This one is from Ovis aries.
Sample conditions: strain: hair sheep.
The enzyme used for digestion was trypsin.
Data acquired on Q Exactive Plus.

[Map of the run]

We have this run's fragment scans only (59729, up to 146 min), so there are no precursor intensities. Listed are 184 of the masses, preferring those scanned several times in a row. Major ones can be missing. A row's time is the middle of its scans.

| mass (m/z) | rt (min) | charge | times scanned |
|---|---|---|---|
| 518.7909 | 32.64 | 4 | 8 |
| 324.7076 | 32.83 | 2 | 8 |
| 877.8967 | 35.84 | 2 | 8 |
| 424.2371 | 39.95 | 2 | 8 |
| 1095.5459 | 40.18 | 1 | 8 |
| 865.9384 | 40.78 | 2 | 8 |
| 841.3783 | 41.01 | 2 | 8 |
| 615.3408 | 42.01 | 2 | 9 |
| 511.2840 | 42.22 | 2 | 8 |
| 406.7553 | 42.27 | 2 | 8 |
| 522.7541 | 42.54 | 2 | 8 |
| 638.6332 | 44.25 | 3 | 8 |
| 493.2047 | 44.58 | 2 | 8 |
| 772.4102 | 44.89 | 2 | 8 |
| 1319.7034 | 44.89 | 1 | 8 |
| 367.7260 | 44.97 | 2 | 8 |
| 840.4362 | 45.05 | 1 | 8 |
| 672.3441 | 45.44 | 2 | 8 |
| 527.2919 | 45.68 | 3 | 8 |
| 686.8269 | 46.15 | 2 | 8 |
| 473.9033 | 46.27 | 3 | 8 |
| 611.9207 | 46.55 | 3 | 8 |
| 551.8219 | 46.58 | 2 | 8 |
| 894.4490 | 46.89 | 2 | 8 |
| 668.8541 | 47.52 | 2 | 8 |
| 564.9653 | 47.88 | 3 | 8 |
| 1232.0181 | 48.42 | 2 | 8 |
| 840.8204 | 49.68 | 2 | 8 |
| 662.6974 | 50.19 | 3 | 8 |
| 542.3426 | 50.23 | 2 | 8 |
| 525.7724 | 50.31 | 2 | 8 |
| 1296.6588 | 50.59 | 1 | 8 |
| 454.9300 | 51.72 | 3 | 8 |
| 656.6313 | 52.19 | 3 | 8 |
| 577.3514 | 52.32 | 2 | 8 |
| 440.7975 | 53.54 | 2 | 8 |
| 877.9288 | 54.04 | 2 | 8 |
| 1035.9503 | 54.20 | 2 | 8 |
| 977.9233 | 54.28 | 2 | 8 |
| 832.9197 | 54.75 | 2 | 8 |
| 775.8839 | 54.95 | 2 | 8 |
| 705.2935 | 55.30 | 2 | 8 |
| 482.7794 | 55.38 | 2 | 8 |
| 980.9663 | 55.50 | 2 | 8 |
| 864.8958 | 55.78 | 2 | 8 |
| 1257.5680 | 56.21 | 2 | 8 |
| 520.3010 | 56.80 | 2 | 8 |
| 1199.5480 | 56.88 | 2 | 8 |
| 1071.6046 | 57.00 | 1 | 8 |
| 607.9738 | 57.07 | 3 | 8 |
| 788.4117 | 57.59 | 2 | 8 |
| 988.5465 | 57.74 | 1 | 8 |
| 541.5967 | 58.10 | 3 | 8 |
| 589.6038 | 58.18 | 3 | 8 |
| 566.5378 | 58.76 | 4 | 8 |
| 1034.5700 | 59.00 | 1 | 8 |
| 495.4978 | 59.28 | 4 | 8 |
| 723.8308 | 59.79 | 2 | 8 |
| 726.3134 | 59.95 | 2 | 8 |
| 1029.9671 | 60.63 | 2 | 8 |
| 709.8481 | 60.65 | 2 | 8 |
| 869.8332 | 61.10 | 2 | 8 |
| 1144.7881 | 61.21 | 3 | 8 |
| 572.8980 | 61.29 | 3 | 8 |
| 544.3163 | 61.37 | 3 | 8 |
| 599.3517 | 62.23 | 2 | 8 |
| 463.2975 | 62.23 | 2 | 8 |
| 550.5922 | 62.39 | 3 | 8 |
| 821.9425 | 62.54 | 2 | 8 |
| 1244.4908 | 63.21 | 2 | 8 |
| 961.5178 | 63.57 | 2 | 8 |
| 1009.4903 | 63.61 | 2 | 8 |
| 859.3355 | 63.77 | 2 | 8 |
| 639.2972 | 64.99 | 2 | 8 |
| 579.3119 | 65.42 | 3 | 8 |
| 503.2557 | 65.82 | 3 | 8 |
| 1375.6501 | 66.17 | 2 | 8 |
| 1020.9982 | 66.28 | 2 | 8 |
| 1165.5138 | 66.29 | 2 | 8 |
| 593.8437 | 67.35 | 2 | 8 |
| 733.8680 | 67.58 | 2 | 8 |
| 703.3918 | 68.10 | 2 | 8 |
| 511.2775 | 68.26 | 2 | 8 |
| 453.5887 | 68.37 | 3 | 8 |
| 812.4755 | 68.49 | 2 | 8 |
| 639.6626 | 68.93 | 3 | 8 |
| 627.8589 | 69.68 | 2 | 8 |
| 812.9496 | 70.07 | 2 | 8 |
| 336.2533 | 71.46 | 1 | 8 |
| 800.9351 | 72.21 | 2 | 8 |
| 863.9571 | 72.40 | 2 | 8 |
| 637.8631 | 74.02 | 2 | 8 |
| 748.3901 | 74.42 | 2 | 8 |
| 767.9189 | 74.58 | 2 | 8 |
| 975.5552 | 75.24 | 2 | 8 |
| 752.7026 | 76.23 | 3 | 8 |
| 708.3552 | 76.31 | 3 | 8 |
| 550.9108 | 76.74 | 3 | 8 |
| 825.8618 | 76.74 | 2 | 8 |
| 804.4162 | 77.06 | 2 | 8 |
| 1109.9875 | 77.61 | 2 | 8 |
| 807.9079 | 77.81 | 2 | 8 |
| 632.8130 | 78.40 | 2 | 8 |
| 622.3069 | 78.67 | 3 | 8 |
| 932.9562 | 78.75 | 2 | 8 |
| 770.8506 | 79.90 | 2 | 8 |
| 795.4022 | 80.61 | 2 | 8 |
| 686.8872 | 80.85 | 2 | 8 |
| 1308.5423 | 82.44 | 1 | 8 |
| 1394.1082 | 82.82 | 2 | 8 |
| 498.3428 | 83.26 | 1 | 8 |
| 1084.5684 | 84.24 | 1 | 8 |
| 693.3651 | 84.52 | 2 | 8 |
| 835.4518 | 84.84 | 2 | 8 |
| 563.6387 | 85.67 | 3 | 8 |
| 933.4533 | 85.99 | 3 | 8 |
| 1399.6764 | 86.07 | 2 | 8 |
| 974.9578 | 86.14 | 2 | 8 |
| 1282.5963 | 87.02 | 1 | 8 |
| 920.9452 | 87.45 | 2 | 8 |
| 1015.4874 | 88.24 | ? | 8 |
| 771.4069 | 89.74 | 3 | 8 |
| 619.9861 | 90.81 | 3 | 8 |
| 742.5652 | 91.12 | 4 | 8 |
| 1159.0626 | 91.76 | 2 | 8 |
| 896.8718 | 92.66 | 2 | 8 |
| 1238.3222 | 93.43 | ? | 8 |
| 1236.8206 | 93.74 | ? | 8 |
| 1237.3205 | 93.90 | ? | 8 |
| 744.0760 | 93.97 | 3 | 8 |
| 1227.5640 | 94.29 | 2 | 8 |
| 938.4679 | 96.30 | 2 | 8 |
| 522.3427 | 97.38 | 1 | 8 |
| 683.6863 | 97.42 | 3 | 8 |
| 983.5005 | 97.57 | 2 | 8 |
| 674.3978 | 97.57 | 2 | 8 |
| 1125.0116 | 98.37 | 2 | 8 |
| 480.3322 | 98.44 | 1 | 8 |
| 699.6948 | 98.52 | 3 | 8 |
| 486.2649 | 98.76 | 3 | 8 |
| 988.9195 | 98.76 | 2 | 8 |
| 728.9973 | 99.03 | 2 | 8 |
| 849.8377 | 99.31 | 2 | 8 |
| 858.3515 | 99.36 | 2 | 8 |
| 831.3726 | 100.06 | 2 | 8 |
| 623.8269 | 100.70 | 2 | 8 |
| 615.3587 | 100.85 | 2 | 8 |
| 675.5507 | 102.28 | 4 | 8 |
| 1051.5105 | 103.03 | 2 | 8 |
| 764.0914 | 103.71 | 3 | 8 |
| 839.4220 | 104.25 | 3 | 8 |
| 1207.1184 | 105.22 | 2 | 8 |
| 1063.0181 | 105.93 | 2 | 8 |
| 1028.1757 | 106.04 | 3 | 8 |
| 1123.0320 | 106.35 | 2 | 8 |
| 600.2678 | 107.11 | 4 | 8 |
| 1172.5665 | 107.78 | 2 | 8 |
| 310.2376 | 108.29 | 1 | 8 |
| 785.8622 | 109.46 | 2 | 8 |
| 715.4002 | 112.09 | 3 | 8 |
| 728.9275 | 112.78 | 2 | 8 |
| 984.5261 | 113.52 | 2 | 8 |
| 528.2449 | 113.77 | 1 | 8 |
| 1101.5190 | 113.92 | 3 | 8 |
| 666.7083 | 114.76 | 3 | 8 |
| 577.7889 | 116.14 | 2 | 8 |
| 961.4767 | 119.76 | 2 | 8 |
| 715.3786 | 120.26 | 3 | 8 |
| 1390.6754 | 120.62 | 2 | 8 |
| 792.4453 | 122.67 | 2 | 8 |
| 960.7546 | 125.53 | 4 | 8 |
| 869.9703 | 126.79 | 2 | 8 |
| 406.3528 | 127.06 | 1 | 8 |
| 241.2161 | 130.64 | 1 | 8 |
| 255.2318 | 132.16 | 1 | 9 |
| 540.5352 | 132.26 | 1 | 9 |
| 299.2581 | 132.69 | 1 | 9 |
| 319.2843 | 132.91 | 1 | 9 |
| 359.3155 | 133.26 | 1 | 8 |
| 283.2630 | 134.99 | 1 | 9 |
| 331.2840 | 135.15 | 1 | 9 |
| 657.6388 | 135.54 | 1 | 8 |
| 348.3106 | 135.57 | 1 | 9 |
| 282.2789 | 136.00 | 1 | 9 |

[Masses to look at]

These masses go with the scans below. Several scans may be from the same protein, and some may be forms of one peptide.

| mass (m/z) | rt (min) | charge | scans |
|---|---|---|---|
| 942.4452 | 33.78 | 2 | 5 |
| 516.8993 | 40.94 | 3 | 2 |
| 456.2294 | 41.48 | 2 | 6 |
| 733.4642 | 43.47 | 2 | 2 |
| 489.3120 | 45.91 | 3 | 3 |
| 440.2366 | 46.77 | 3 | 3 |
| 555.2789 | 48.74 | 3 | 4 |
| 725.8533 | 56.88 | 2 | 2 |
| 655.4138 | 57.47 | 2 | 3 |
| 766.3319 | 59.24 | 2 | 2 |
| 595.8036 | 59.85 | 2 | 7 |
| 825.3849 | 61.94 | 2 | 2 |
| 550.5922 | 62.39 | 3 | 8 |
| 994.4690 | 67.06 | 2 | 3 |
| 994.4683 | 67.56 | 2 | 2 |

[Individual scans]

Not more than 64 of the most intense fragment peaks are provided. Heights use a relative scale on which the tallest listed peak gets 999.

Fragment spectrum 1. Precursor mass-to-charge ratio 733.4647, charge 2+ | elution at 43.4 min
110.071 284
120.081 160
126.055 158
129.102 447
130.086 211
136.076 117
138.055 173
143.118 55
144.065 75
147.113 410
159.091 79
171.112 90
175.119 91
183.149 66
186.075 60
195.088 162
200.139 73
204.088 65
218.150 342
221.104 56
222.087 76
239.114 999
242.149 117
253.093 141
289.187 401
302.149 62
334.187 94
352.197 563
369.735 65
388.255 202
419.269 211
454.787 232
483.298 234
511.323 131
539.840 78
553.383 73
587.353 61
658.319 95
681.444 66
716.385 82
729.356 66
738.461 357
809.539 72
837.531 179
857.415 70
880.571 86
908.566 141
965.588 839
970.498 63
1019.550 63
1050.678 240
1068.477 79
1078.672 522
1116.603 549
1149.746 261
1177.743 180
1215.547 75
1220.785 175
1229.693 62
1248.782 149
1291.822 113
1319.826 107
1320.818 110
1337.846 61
Interpreted peaks: 965.588 (b11), 1078.672 (b12), 129.102 (y1-18), 147.113 (y1), 289.187 (y3), 738.461 (b8), 218.150 (y2), 1149.746 (a13), 1050.678 (a12), 483.298 (b11^2), 454.787 (b10^2), 419.269 (b9^2), 130.086 (y1-17), 388.255 (y4), 1177.743 (b13), 837.531 (b9), 1220.785 (a14), 1248.782 (b14), 908.566 (b10), 242.149 (internal AGL), 1291.822 (a15), 1320.818 (b15 M+1), 1319.826 (b15), 171.112 (internal VA), 880.571 (a10), 539.840 (b12^2), 200.139 (y2-18), 553.383 (b5), 809.539 (a9), 681.444 (b7), 369.735 (b8^2), 143.118 (internal VA-28)
Candidate sequences: {"RVVVVGAGVAGLVAAK": "confident"}
Probable co-eluting peptide: THLPGFVEQAGALK [z=2] - 239.114 (b2), 352.197 (b3), 587.353 (y6), 1019.550 (y10), 1116.603 (y11), 1229.693 (y12)

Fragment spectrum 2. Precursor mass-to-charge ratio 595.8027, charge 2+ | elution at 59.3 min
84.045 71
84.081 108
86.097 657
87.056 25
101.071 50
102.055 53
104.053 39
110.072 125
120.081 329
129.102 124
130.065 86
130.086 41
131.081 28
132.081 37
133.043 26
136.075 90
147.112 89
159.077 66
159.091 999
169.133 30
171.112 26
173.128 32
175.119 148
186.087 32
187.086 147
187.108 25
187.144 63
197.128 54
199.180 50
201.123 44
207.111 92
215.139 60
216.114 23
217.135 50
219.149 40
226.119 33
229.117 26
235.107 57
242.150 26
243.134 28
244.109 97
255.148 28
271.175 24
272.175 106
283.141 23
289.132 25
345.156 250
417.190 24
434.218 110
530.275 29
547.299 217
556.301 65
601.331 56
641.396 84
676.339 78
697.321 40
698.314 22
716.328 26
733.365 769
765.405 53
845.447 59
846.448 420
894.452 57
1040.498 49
Interpreted peaks: 159.091 (imm. W), 733.365 (y7), 86.097 (imm. L/I), 846.448 (y8), 345.156 (b3), 547.299 (y5), 175.119 (y1), 434.218 (y4), 244.109 (internal GW), 676.339 (y6), 84.045 (imm. E-18), 159.077 (b2), 215.139 (internal EL-28), 102.055 (imm. E), 104.053 (imm. M), 530.275 (y5-17), 131.081 (a2), 243.134 (internal EL), 242.150 (internal LGA), 171.112 (internal IG), 289.132 (y2-17), 417.190 (y4-17), 216.114 (internal GW-28)
Candidate sequences: {"TGWIGELGAMR": "confident"}

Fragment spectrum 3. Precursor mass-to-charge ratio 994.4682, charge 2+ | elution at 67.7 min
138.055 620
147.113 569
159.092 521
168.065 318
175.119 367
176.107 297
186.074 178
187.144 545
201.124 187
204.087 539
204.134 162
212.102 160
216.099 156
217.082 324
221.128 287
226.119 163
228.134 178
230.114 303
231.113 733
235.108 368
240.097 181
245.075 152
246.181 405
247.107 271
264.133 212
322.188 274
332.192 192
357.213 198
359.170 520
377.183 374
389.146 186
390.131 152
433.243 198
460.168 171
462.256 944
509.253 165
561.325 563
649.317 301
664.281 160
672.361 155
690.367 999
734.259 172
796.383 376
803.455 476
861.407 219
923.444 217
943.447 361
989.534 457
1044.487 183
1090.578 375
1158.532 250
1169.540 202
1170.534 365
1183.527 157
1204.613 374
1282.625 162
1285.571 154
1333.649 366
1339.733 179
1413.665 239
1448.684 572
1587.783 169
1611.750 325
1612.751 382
Interpreted peaks: 690.367 (y6), 462.256 (y4), 231.113 (b2-18), 1448.684 (y12), 147.113 (y1), 561.325 (y5), 159.092 (imm. W), 359.170 (b3-18), 803.455 (y7), 989.534 (y8), 246.181 (y2), 1612.751 (y13 M+1), 1090.578 (y9), 1204.613 (y10), 377.183 (b3), 1333.649 (y11), 1611.750 (y13), 217.082 (internal SE), 230.114 (internal TQ), 221.128 (a2), 861.407 (y14-18^2), 357.213 (y3-18), 460.168 (internal DENT), 212.102 (internal TQ-18), 216.099 (internal NT), 672.361 (y6-18), 245.075 (internal DE)
Candidate sequences: {"FTQYDENTWIEVSEVK": "confident"}

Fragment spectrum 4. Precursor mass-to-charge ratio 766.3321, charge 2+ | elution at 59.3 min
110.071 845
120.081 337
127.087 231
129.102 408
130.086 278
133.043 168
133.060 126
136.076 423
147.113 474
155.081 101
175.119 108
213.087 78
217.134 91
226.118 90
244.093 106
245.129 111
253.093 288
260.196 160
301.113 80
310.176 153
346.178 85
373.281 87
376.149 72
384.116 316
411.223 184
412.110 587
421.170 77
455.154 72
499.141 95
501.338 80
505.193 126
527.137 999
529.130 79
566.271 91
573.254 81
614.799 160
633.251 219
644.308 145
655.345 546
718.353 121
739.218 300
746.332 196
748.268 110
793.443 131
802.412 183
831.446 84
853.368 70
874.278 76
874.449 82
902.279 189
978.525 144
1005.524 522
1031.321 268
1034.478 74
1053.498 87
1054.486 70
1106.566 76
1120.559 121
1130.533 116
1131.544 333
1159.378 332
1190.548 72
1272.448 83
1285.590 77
Interpreted peaks: 527.137 (b4), 110.071 (imm. H), 412.110 (b3), 1005.524 (y8), 147.113 (y1), 136.076 (imm. Y), 129.102 (y1-18), 1159.378 (b9), 384.116 (a3), 739.218 (b6), 253.093 (internal HD), 130.086 (y1-17), 1031.321 (b8), 633.251 (internal PDYEQ), 746.332 (internal PDYEQL), 902.279 (b7), 260.196 (y2), 793.443 (y6), 505.193 (internal PDYE), 1120.559 (y9), 499.141 (a4), 373.281 (y3), 501.338 (y4), 213.087 (internal DP), 421.170 (internal YEQ), 874.278 (a7), 376.149 (internal PDY)
Candidate sequences: {"C(pyrocam)MHDPDYEQLLK": "leaning"}

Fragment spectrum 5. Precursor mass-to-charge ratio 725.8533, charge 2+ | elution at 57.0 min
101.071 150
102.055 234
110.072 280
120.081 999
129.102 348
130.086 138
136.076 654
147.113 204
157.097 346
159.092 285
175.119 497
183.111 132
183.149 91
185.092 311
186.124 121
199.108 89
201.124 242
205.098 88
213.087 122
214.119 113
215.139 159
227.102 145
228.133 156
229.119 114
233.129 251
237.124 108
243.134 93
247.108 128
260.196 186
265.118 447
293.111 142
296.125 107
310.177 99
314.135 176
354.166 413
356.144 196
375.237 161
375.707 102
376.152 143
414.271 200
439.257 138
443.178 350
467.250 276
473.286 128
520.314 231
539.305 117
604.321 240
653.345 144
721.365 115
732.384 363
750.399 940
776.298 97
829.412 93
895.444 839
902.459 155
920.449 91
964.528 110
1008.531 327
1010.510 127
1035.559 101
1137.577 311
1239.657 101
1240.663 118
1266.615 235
Interpreted peaks: 895.444 (y7), 136.076 (imm. Y), 175.119 (y1), 732.384 (y6), 443.178 (b4), 157.097 (a2), 1008.531 (y8), 1137.577 (y9), 185.092 (b2), 604.321 (y5), 1266.615 (y10), 102.055 (imm. E), 356.144 (internal PEE), 314.135 (b3), 101.071 (imm. Q), 473.286 (y4), 296.125 (b3-18)
Candidate sequences: {"SPEEIYQMALNR": "confident"}

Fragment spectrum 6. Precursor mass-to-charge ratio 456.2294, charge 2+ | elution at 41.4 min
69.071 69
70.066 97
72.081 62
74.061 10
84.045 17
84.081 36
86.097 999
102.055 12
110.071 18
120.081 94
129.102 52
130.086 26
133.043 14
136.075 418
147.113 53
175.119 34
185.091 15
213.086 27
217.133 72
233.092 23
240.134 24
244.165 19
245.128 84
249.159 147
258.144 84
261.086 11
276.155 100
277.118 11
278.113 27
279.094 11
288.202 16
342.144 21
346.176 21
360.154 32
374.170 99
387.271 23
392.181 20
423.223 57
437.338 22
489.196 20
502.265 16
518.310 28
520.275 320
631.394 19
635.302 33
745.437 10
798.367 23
Interpreted peaks: 86.097 (imm. L/I), 136.075 (imm. Y), 520.275 (y4), 249.159 (a2), 276.155 (y2), 374.170 (b3-18), 70.066 (imm. P), 120.081 (imm. F), 245.128 (internal PF), 258.144 (y2-18), 217.133 (internal PF-28), 423.223 (y3), 147.113 (y1), 129.102 (y1-18), 84.081 (imm. K-17), 635.302 (y5), 360.154 (internal DPF), 213.086 (internal DP), 130.086 (y1-17), 798.367 (y6), 392.181 (b3), 489.196 (internal DPFE), 84.045 (imm. E-18), 502.265 (y4-18), 185.091 (internal DP-28), 102.055 (imm. E), 277.118 (internal FE)
Candidate sequences: {"IYDPFEK": "confident"}

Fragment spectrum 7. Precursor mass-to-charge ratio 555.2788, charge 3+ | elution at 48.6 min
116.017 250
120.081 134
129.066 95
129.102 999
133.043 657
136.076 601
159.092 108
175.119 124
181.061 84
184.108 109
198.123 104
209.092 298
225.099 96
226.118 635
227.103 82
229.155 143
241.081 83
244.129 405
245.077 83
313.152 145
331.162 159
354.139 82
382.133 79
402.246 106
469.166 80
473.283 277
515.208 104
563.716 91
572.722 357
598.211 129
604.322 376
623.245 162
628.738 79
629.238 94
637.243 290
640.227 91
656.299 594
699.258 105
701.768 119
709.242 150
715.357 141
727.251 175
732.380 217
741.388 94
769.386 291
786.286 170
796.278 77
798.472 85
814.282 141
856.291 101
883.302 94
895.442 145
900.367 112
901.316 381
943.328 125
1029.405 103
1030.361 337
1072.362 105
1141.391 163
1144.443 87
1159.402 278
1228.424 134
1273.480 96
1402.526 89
Relative to scan 5, this peptide measures about 213.12 Da heavier. Shared peaks include scan 5's y1, y4, y5, y6 and y7. Moved by the same mass: that scan's b4 to 656.299 (b6 here).
Interpreted peaks: 136.076 (imm. Y), 656.299 (b6), 604.322 (y5), 769.386 (b7), 473.283 (y4), 732.380 (y6), 895.442 (y7), 715.357 (y6-17), 175.119 (y1), 402.246 (y3), 741.388 (a7)
Candidate sequences: {"GRSPEEIYQMALNR": "confident"}

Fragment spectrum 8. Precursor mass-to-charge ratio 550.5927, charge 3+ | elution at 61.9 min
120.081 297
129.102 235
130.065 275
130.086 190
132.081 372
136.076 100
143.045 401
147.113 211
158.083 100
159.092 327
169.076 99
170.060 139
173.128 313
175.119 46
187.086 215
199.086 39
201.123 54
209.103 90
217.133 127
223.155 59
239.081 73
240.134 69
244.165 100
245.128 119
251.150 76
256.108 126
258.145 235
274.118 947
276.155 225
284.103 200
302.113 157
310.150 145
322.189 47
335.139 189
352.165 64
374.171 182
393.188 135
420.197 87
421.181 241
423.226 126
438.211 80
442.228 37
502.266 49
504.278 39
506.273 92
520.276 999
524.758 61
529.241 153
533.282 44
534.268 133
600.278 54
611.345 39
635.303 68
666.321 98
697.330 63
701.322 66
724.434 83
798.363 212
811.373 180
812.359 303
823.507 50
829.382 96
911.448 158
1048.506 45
Relative to scan 6, the neutral mass is about 738.31 Da heavier. Shared peaks include scan 6's y1, y2, y3, y4, y5 and y6.
Interpreted peaks: 520.276 (y4), 274.118 (a2), 159.092 (imm. W), 120.081 (imm. F), 258.145 (y2-18), 129.102 (y1-18), 276.155 (y2), 798.363 (y6), 147.113 (y1), 284.103 (b2-18), 130.086 (y1-17), 374.171 (internal PFE), 911.448 (y7), 302.113 (b2), 529.241 (internal HIYD), 310.150 (internal TAH), 217.133 (internal PF-28), 423.226 (y3), 245.128 (internal PF), 136.076 (imm. Y), 666.321 (y11-17^2), 209.103 (internal AH), 438.211 (internal QTAH), 251.150 (internal HI), 635.303 (y5), 524.758 (y8^2), 223.155 (internal HI-28), 502.266 (y4-18), 322.189 (internal AHI), 1048.506 (y8)
Candidate sequences: {"DWQTAHIYDPFEK": "confident"}

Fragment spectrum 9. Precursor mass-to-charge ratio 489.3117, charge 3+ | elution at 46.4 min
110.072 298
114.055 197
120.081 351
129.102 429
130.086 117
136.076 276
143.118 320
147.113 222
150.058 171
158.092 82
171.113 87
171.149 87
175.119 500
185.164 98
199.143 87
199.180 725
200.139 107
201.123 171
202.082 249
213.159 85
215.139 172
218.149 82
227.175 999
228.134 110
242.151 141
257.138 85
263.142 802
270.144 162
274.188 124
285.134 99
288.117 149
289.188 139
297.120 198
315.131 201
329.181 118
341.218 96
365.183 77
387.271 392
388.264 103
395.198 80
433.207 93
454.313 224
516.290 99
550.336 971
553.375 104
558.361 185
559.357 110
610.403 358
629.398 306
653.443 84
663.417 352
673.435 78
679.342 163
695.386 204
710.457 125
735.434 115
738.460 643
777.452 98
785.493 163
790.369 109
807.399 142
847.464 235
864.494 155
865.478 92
The same neutral mass as scan 1, in a different charge state, but 3 min later. The peaks in common include scan 1's b8, y1, y2 and y3.
Interpreted peaks: 738.460 (b8), 129.102 (y1-18), 610.403 (b6), 120.081 (b2-17^2), 629.398 (y7), 454.313 (b4), 147.113 (y1), 558.361 (y6), 201.123 (y2-17), 785.493 (y9), 242.151 (internal AGL), 289.188 (y3), 130.086 (y1-17), 228.134 (internal VGA), 200.139 (y2-18), 341.218 (internal VAGL), 218.149 (y2)
Candidate sequences: {"RVVVVGAGVAGLVAAK": "confident"}

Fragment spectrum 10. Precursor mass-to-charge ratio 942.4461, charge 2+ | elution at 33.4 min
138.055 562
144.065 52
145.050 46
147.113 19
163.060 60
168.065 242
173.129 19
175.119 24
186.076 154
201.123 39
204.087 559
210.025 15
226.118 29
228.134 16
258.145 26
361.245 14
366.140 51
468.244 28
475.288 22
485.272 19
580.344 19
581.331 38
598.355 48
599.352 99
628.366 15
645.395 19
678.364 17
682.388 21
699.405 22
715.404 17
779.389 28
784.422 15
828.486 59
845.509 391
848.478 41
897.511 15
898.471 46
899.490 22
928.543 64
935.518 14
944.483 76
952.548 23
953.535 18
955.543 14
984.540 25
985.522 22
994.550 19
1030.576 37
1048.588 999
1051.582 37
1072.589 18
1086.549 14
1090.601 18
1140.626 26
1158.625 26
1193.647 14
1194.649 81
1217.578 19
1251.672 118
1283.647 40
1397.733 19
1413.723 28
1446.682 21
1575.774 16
Interpreted peaks: 1048.588 (Y1), 138.055 (ox HexNAc fragment), 204.087 (ox HexNAc), 845.509 (Y0), 168.065 (ox HexNAc-2H2O), 186.076 (ox HexNAc-H2O), 1251.672 (Y2), 1194.649 (Y1+Fuc), 144.065 (ox HexNAc fragment), 366.140 (ox HexHexNAc), 598.355 (b6), 201.123 (b2), 581.331 (b6-17), 468.244 (b5-17), 1413.723 (Y3), 258.145 (b3), 475.288 (y4), 699.405 (b7), 173.129 (a2), 645.395 (y6), 580.344 (b6-18), 485.272 (b5), 147.113 (y1), 1397.733 (Y2+Fuc), 1575.774 (Y4), 228.134 (internal LN), 628.366 (y6-17), 361.245 (y3)
Candidate sequences: {"SLGLN(HexNAc2Hex3Fuc1)LTK": "fairly confident"}

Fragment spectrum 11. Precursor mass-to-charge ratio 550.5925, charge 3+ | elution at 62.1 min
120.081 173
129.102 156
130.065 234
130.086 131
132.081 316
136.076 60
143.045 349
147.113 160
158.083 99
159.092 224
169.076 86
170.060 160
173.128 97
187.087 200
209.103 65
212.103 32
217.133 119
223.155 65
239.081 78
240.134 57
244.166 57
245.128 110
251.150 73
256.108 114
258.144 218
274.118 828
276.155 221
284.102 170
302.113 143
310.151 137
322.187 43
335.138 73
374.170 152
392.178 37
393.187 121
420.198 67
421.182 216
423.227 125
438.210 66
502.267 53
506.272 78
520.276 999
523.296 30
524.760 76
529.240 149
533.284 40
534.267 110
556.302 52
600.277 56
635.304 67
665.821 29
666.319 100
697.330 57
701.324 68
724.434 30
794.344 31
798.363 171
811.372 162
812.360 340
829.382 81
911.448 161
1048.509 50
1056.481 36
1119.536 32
Same precursor as scan 8 and at about the same time. Shared peaks include scan 8's y2, y3, y4, y5, y6, y7, y8 and y8^2.
Interpreted peaks: 520.276 (y4), 274.118 (a2), 159.092 (imm. W), 276.155 (y2), 258.144 (y2-18), 120.081 (imm. F), 798.363 (y6), 284.102 (b2-18), 911.448 (y7), 147.113 (y1), 129.102 (y1-18), 374.170 (internal PFE), 529.240 (internal HIYD), 302.113 (b2), 310.151 (internal TAH), 130.086 (y1-17), 423.227 (y3), 217.133 (internal PF-28), 245.128 (internal PF), 666.319 (y11-17^2), 524.760 (y8^2), 251.150 (internal HI), 635.304 (y5), 438.210 (internal QTAH), 209.103 (internal AH), 223.155 (internal HI-28), 136.076 (imm. Y), 502.267 (y4-18), 1048.509 (y8), 322.187 (internal AHI), 392.178 (internal IYD), 1119.536 (y9), 665.821 (y11-18^2)
Candidate sequences: {"DWQTAHIYDPFEK": "confident"}

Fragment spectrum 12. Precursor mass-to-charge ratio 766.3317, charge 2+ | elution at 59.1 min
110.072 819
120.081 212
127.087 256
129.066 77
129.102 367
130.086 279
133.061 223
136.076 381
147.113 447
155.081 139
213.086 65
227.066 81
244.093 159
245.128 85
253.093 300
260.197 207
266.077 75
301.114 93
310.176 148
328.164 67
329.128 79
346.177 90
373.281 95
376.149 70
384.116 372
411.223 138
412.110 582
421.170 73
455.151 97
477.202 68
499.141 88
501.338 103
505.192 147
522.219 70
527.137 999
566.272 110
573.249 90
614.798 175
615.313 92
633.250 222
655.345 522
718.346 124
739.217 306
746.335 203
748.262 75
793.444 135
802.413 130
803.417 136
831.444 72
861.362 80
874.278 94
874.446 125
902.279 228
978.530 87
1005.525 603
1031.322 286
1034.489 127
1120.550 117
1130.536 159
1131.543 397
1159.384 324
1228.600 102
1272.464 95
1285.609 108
Interpreted peaks: 527.137 (b4), 110.072 (imm. H), 1005.525 (y8), 412.110 (b3), 147.113 (y1), 136.076 (imm. Y), 384.116 (a3), 129.102 (y1-18), 1159.384 (b9), 739.217 (b6), 253.093 (internal HD), 1031.322 (b8), 130.086 (y1-17), 902.279 (b7), 633.250 (internal PDYEQ), 260.197 (y2), 746.335 (internal PDYEQL), 505.192 (internal PDYE), 793.444 (y6), 1120.550 (y9), 501.338 (y4), 373.281 (y3), 1272.464 (b10), 499.141 (a4), 421.170 (internal YEQ), 376.149 (internal PDY), 213.086 (internal DP)
Candidate sequences: {"C(pyrocam)MHDPDYEQLLK": "leaning"}

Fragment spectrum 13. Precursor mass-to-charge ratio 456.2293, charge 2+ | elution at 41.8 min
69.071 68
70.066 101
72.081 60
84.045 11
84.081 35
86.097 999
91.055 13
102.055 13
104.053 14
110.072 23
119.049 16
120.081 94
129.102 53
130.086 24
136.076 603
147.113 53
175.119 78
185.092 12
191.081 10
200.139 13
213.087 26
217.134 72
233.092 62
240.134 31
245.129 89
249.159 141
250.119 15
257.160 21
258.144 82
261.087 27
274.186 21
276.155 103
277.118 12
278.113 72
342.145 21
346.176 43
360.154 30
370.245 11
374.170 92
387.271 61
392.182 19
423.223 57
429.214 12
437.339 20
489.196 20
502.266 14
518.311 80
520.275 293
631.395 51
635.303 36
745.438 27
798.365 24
The same precursor as scan 6 and at about the same time. The peaks in common include that scan's b3, y1, y2, y3, y4, y5 and y6.
Interpreted peaks: 86.097 (imm. L/I), 136.076 (imm. Y), 520.275 (y4), 249.159 (a2), 276.155 (y2), 70.066 (imm. P), 120.081 (imm. F), 374.170 (b3-18), 245.129 (internal PF), 258.144 (y2-18), 217.134 (internal PF-28), 423.223 (y3), 147.113 (y1), 129.102 (y1-18), 635.303 (y5), 84.081 (imm. K-17), 360.154 (internal DPF), 213.087 (internal DP), 130.086 (y1-17), 798.365 (y6), 489.196 (internal DPFE), 392.182 (b3), 502.266 (y4-18), 102.055 (imm. E), 185.092 (internal DP-28), 277.118 (internal FE), 84.045 (imm. E-18)
Candidate sequences: {"IYDPFEK": "confident"}

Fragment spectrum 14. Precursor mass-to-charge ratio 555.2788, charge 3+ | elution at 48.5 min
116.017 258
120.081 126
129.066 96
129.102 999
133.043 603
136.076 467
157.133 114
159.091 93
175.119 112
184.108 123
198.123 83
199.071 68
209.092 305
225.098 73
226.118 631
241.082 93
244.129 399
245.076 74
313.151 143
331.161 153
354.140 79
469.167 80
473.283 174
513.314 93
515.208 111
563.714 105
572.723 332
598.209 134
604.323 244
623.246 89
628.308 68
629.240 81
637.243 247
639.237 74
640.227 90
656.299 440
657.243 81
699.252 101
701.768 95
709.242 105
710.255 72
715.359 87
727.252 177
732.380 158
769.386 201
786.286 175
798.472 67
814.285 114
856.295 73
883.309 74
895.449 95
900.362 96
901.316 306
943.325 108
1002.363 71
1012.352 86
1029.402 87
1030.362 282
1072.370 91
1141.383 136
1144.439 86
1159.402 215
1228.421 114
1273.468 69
The same precursor as scan 7 and at about the same time. The peaks in common include scan 7's b6, b7, y1, y4, y5, y6 and y7.
Interpreted peaks: 136.076 (imm. Y), 656.299 (b6), 604.323 (y5), 769.386 (b7), 473.283 (y4), 732.380 (y6), 175.119 (y1), 895.449 (y7), 715.359 (y6-17), 628.308 (a6)
Candidate sequences: {"GRSPEEIYQMALNR": "fairly confident"}

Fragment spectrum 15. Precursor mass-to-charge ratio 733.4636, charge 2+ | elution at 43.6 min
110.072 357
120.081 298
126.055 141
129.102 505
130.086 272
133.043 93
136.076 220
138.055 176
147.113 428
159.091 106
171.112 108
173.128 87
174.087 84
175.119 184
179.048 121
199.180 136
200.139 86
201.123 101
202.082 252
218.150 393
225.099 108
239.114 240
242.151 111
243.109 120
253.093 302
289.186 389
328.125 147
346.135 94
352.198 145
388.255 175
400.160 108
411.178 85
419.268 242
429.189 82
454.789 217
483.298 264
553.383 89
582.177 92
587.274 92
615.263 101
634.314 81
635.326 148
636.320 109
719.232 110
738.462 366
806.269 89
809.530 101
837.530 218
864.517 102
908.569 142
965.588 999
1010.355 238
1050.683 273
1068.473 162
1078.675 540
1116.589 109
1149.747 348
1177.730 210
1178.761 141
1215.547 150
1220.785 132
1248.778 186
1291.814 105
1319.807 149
Same neutral mass as scan 9, in a different charge state, but 3 min earlier. Shared peaks include that scan's b8, y1, y2 and y3.
Interpreted peaks: 965.588 (b11), 1078.675 (b12), 129.102 (y1-18), 147.113 (y1), 218.150 (y2), 289.186 (y3), 738.462 (b8), 1149.747 (a13), 1050.683 (a12), 130.086 (y1-17), 483.298 (b11^2), 419.268 (b9^2), 837.530 (b9), 454.789 (b10^2), 1177.730 (b13), 1248.778 (b14), 388.255 (y4), 1319.807 (b15), 908.569 (b10), 1220.785 (a14), 242.151 (internal AGL), 171.112 (internal VA), 1291.814 (a15), 201.123 (y2-17), 809.530 (a9), 553.383 (b5), 200.139 (y2-18)
Candidate sequences: {"RVVVVGAGVAGLVAAK": "confident"}

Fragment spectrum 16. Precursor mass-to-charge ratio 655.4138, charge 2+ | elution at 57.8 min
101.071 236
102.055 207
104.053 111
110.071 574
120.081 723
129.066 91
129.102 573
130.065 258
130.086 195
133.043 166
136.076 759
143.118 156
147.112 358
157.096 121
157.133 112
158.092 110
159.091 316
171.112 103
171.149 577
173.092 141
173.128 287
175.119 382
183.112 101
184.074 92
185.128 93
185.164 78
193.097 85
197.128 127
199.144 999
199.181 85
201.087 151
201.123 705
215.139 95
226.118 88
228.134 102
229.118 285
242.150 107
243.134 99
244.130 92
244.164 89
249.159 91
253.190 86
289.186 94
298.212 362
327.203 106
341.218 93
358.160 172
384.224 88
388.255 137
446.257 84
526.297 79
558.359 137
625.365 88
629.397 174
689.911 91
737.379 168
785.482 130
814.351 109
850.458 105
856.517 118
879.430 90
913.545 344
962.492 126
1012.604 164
Relative to scan 15, the neutral mass is about 156.10 Da lighter. Recurring here: that scan's y1, y3 and y4.
Interpreted peaks: 199.144 (b2), 201.123 (y2-17), 171.149 (a2), 129.102 (y1-18), 298.212 (b3), 147.112 (y1), 913.545 (y11), 130.086 (y1-17), 629.397 (y7), 1012.604 (y12), 388.255 (y4), 558.359 (y6), 785.482 (y9), 856.517 (y10), 242.150 (internal AGL), 327.203 (internal VVGA), 228.134 (internal VGA), 289.186 (y3), 341.218 (internal VAGL)
Candidate sequences: {"VVVVGAGVAGLVAAK": "confident"}

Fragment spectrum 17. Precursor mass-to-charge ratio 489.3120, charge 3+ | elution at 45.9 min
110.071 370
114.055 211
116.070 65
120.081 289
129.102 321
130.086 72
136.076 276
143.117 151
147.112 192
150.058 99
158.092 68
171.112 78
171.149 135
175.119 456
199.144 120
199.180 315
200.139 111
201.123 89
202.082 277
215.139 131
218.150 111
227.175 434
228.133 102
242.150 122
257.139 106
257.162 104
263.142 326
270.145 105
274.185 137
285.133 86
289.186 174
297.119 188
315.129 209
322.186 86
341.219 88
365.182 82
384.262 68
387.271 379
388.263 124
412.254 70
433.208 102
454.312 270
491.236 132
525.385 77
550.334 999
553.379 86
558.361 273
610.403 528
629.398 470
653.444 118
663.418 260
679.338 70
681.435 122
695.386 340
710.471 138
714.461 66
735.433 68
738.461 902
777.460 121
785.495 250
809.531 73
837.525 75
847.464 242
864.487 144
The same neutral mass as scan 1, at another charge, but 3 min later. Shared peaks include scan 1's b5, b7, b8, b9, y1, y2 and y3.
Interpreted peaks: 738.461 (b8), 610.403 (b6), 629.398 (y7), 129.102 (y1-18), 120.081 (b2-17^2), 558.361 (y6), 454.312 (b4), 663.418 (b7-18), 785.495 (y9), 147.112 (y1), 289.186 (y3), 242.150 (internal AGL), 681.435 (b7), 653.444 (a7), 200.139 (y2-18), 218.150 (y2), 228.133 (internal VGA), 201.123 (y2-17), 341.219 (b7^2), 553.379 (b5), 525.385 (a5), 837.525 (b9), 809.531 (a9), 130.086 (y1-17)
Candidate sequences: {"RVVVVGAGVAGLVAAK": "confident"}

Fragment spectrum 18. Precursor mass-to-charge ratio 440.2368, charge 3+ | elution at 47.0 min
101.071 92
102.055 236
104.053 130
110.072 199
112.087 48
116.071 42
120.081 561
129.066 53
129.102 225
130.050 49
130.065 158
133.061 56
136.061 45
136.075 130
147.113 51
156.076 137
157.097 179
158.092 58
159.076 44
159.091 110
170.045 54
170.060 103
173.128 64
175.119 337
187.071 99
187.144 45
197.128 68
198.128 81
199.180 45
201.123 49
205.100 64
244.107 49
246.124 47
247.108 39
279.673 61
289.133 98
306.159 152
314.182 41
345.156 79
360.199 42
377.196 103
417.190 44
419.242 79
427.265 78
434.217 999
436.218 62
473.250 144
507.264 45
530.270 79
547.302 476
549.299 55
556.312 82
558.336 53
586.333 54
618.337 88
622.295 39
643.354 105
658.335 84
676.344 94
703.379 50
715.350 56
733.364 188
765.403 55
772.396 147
Against scan 2, this peptide measures about 128.10 Da heavier. Shared peaks include scan 2's y1, y4, y5, y6 and y7. Moved by the same mass: that scan's b3 to 473.250 (b4 here).
Interpreted peaks: 434.217 (y4), 547.302 (y5), 175.119 (y1), 102.055 (imm. E), 733.364 (y7), 306.159 (y2), 772.396 (b7), 473.250 (b4), 104.053 (imm. M), 159.091 (imm. W), 643.354 (b6), 377.196 (y3), 187.071 (internal GE), 289.133 (y2-17), 676.344 (y6), 101.071 (internal GA-28), 658.335 (y6-18), 345.156 (internal TGW), 530.270 (y5-17), 158.092 (y1-17), 715.350 (y7-18), 586.333 (b5), 129.066 (internal GA), 558.336 (a5), 244.107 (internal GW), 112.087 (imm. R-17), 417.190 (y4-17), 159.076 (internal TG)
Candidate sequences: {"KTGWIGELGAMR": "confident"}
Probable co-eluting peptide: KGGAIEFAQLMR [z=3] - 314.182 (b4), 419.242 (y3), 427.265 (b5), 556.312 (b6), 618.337 (y5), 703.379 (b7), 765.403 (y6)

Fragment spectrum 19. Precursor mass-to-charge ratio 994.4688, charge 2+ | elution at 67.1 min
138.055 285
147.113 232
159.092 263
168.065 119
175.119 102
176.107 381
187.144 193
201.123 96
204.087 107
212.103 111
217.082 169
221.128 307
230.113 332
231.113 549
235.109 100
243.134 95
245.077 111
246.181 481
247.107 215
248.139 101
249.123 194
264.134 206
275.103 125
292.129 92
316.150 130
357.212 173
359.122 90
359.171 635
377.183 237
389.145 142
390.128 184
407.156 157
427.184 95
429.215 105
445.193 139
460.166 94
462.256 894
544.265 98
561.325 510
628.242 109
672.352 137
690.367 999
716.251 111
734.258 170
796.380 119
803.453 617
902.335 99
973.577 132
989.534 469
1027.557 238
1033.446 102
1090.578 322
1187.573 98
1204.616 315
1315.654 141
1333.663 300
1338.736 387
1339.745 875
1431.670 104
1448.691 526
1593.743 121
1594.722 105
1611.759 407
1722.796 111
Same precursor as scan 3. The peaks in common include scan 3's y6, y7, y8, y9, y10, y11, y12 and y13.
Interpreted peaks: 690.367 (y6), 462.256 (y4), 359.171 (b3-18), 803.453 (y7), 231.113 (b2-18), 1448.691 (y12), 561.325 (y5), 246.181 (y2), 989.534 (y8), 1611.759 (y13), 230.113 (internal TQ), 1090.578 (y9), 1204.616 (y10), 221.128 (a2), 1333.663 (y11), 159.092 (imm. W), 377.183 (b3), 147.113 (y1), 264.134 (internal QY-28), 249.123 (b2), 357.212 (y3-18), 217.082 (internal SE), 407.156 (internal QYD), 1315.654 (y11-18), 445.193 (internal EVSE), 672.352 (y6-18), 316.150 (internal EVS), 1593.743 (y13-18), 212.103 (internal TQ-18), 1722.796 (y14-17), 245.077 (internal DE), 429.215 (internal WIE), 1594.722 (y13-17), 1431.670 (y12-17), 243.134 (internal IE), 460.166 (internal DENT), 292.129 (internal QY), 359.122 (internal DEN)
Candidate sequences: {"FTQYDENTWIEVSEVK": "confident"}

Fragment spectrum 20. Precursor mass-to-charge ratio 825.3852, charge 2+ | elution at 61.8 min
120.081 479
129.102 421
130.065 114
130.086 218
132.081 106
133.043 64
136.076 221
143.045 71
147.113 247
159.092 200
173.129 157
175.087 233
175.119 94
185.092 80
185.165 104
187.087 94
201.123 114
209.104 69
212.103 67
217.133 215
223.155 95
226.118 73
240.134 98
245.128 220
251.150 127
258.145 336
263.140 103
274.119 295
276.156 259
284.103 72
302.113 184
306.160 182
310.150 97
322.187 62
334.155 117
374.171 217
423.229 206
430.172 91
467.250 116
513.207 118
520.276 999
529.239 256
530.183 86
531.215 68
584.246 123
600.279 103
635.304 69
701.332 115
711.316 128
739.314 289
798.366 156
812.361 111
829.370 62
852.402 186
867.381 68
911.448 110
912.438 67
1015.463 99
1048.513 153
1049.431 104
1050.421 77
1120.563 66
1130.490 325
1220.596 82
The same neutral mass as scan 11, at another charge and at about the same time. The peaks in common include scan 11's b2, y1, y2, y4, y5, y6, y7 and y8.
Interpreted peaks: 520.276 (y4), 120.081 (imm. F), 129.102 (y1-18), 258.145 (y2-18), 1130.490 (b9), 274.119 (a2), 739.314 (b6), 276.156 (y2), 529.239 (internal HIYD), 147.113 (y1), 136.076 (imm. Y), 245.128 (internal PF), 130.086 (y1-17), 374.171 (internal PFE), 217.133 (internal PF-28), 159.092 (imm. W), 852.402 (b7), 302.113 (b2), 798.366 (y6), 1048.513 (y8), 711.316 (a6), 251.150 (internal HI), 584.246 (b5-18), 513.207 (b4-18), 911.448 (y7), 1015.463 (b8), 310.150 (internal TAH), 223.155 (internal HI-28), 430.172 (b3), 1220.596 (y10), 284.103 (b2-18), 635.304 (y5), 209.104 (internal AH), 531.215 (b4), 322.187 (internal AHI)
Candidate sequences: {"DWQTAHIYDPFEK": "confident"}

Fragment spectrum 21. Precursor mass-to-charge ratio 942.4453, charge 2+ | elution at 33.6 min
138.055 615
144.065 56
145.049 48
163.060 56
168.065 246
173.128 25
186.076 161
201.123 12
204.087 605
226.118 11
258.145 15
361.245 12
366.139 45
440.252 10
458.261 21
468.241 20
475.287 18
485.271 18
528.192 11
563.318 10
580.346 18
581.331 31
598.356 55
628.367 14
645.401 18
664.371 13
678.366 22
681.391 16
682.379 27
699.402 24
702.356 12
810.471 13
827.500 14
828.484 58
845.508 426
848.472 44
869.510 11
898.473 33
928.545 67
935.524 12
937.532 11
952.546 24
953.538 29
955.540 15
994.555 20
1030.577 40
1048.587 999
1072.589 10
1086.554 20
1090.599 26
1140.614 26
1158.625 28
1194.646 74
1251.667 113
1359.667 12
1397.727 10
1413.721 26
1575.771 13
Interpreted peaks: 1048.587 (Y1), 138.055 (ox HexNAc fragment), 204.087 (ox HexNAc), 845.508 (Y0), 168.065 (ox HexNAc-2H2O), 186.076 (ox HexNAc-H2O), 1251.667 (Y2), 1194.646 (Y1+Fuc), 144.065 (ox HexNAc fragment), 598.356 (b6), 366.139 (ox HexHexNAc), 581.331 (b6-17), 682.379 (b7-17), 1413.721 (Y3), 173.128 (a2), 699.402 (b7), 458.261 (y4-17), 468.241 (b5-17), 580.346 (b6-18), 475.287 (y4), 485.271 (b5), 681.391 (b7-18), 258.145 (b3), 628.367 (y6-17), 1575.771 (Y4), 361.245 (y3), 201.123 (b2), 528.192 (ox Hex2HexNAc), 1397.727 (Y2+Fuc)
Candidate sequences: {"SLGLN(HexNAc2Hex3Fuc1)LTK": "fairly confident"}

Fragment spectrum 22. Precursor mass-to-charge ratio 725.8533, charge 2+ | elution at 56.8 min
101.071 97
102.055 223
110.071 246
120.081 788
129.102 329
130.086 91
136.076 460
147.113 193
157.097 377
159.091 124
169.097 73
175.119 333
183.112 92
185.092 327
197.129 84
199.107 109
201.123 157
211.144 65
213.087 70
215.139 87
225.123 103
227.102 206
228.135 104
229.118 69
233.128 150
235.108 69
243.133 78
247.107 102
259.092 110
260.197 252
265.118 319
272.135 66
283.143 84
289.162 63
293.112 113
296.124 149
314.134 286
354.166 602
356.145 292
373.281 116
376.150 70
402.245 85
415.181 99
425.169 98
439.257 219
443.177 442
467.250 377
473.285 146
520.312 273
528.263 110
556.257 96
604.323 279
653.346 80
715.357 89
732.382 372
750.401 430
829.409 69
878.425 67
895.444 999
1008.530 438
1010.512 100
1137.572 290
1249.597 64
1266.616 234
Same precursor as scan 5 and at about the same time. Recurring here: scan 5's y1, y4, y5, y6, y7, y8, y9 and y10.
Interpreted peaks: 895.444 (y7), 136.076 (imm. Y), 443.177 (b4), 1008.530 (y8), 157.097 (a2), 732.382 (y6), 175.119 (y1), 185.092 (b2), 356.145 (internal PEE), 1137.572 (y9), 314.134 (b3), 604.323 (y5), 1266.616 (y10), 102.055 (imm. E), 227.102 (internal PE), 296.124 (b3-18), 473.285 (y4), 528.263 (a5), 259.092 (internal EE), 199.107 (internal PE-28), 228.135 (internal LN), 225.123 (internal EI-18), 415.181 (a4), 425.169 (b4-18), 101.071 (imm. Q), 556.257 (b5), 715.357 (y6-17), 215.139 (internal EI-28), 402.245 (y3), 243.133 (internal EI), 878.425 (y7-17), 272.135 (y2-17), 1249.597 (y10-17), 289.162 (y2)
Candidate sequences: {"SPEEIYQMALNR": "confident"}

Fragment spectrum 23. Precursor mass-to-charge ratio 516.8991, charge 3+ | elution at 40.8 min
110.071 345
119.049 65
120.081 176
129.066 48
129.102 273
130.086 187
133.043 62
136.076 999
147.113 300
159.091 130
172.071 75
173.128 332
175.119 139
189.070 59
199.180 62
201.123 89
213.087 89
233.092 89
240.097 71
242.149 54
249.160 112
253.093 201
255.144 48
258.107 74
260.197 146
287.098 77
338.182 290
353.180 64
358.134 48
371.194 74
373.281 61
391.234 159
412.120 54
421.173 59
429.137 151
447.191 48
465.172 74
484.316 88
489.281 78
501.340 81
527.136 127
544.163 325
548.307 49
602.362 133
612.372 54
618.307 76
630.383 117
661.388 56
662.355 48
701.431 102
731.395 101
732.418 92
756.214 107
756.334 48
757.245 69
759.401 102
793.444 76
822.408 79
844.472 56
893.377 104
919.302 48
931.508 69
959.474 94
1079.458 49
Interpreted peaks: 136.076 (imm. Y), 110.071 (imm. H), 544.163 (b4), 147.113 (y1), 129.102 (y1-18), 130.086 (y1-17), 429.137 (b3), 260.197 (y2), 630.383 (y5), 484.316 (y4-17), 501.340 (y4), 793.444 (y6), 371.194 (internal EQL), 465.172 (internal HDPD), 353.180 (internal EQL-18), 133.043 (a1), 373.281 (y3), 421.173 (internal YEQ), 612.372 (y5-18), 919.302 (b7)
Candidate sequences: {"C(cam)MHDPDYEQLLK": "confident"}

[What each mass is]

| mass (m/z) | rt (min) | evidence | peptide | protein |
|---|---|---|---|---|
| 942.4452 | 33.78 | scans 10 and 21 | SLGLN(HexNAc2Hex3Fuc1)LTK | IL4I1 |
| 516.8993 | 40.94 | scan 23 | C(cam)MHDPDYEQLLK | IL4I1 |
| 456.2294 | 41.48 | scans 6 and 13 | IYDPFEK | IL4I1 |
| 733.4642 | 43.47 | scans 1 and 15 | RVVVVGAGVAGLVAAK | IL4I1 |
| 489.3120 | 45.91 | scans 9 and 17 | RVVVVGAGVAGLVAAK | IL4I1 |
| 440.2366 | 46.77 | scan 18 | KTGWIGELGAMR | IL4I1 |
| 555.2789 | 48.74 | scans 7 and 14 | GRSPEEIYQMALNR | IL4I1 |
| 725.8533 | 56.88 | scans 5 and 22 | SPEEIYQMALNR | IL4I1 |
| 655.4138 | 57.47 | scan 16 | VVVVGAGVAGLVAAK | IL4I1 |
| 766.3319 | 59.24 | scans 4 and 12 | C(pyrocam)MHDPDYEQLLK (uncertain) | IL4I1, if the peptide is right |
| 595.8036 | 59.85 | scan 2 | TGWIGELGAMR | IL4I1 |
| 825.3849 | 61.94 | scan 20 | DWQTAHIYDPFEK | IL4I1 |
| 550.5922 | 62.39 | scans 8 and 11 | DWQTAHIYDPFEK | IL4I1 |
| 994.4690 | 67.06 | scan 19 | FTQYDENTWIEVSEVK | IL4I1 |
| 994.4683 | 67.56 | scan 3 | FTQYDENTWIEVSEVK | IL4I1 |

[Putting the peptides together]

- Scans 1, 2, 3, 5, 6, 7, 8, 9, 10, 11, 13, 14, 15, 16, 17, 18, 19, 20, 21, 22 and 23: 11 peptides of Interleukin 4 induced 1 (IL4I1, A0AC11BKJ6). These scans cover residues 88-112, 126-141, 170-181, 195-218 and 241-254 of its 641 residues. Scans 4 and 12 may belong here too.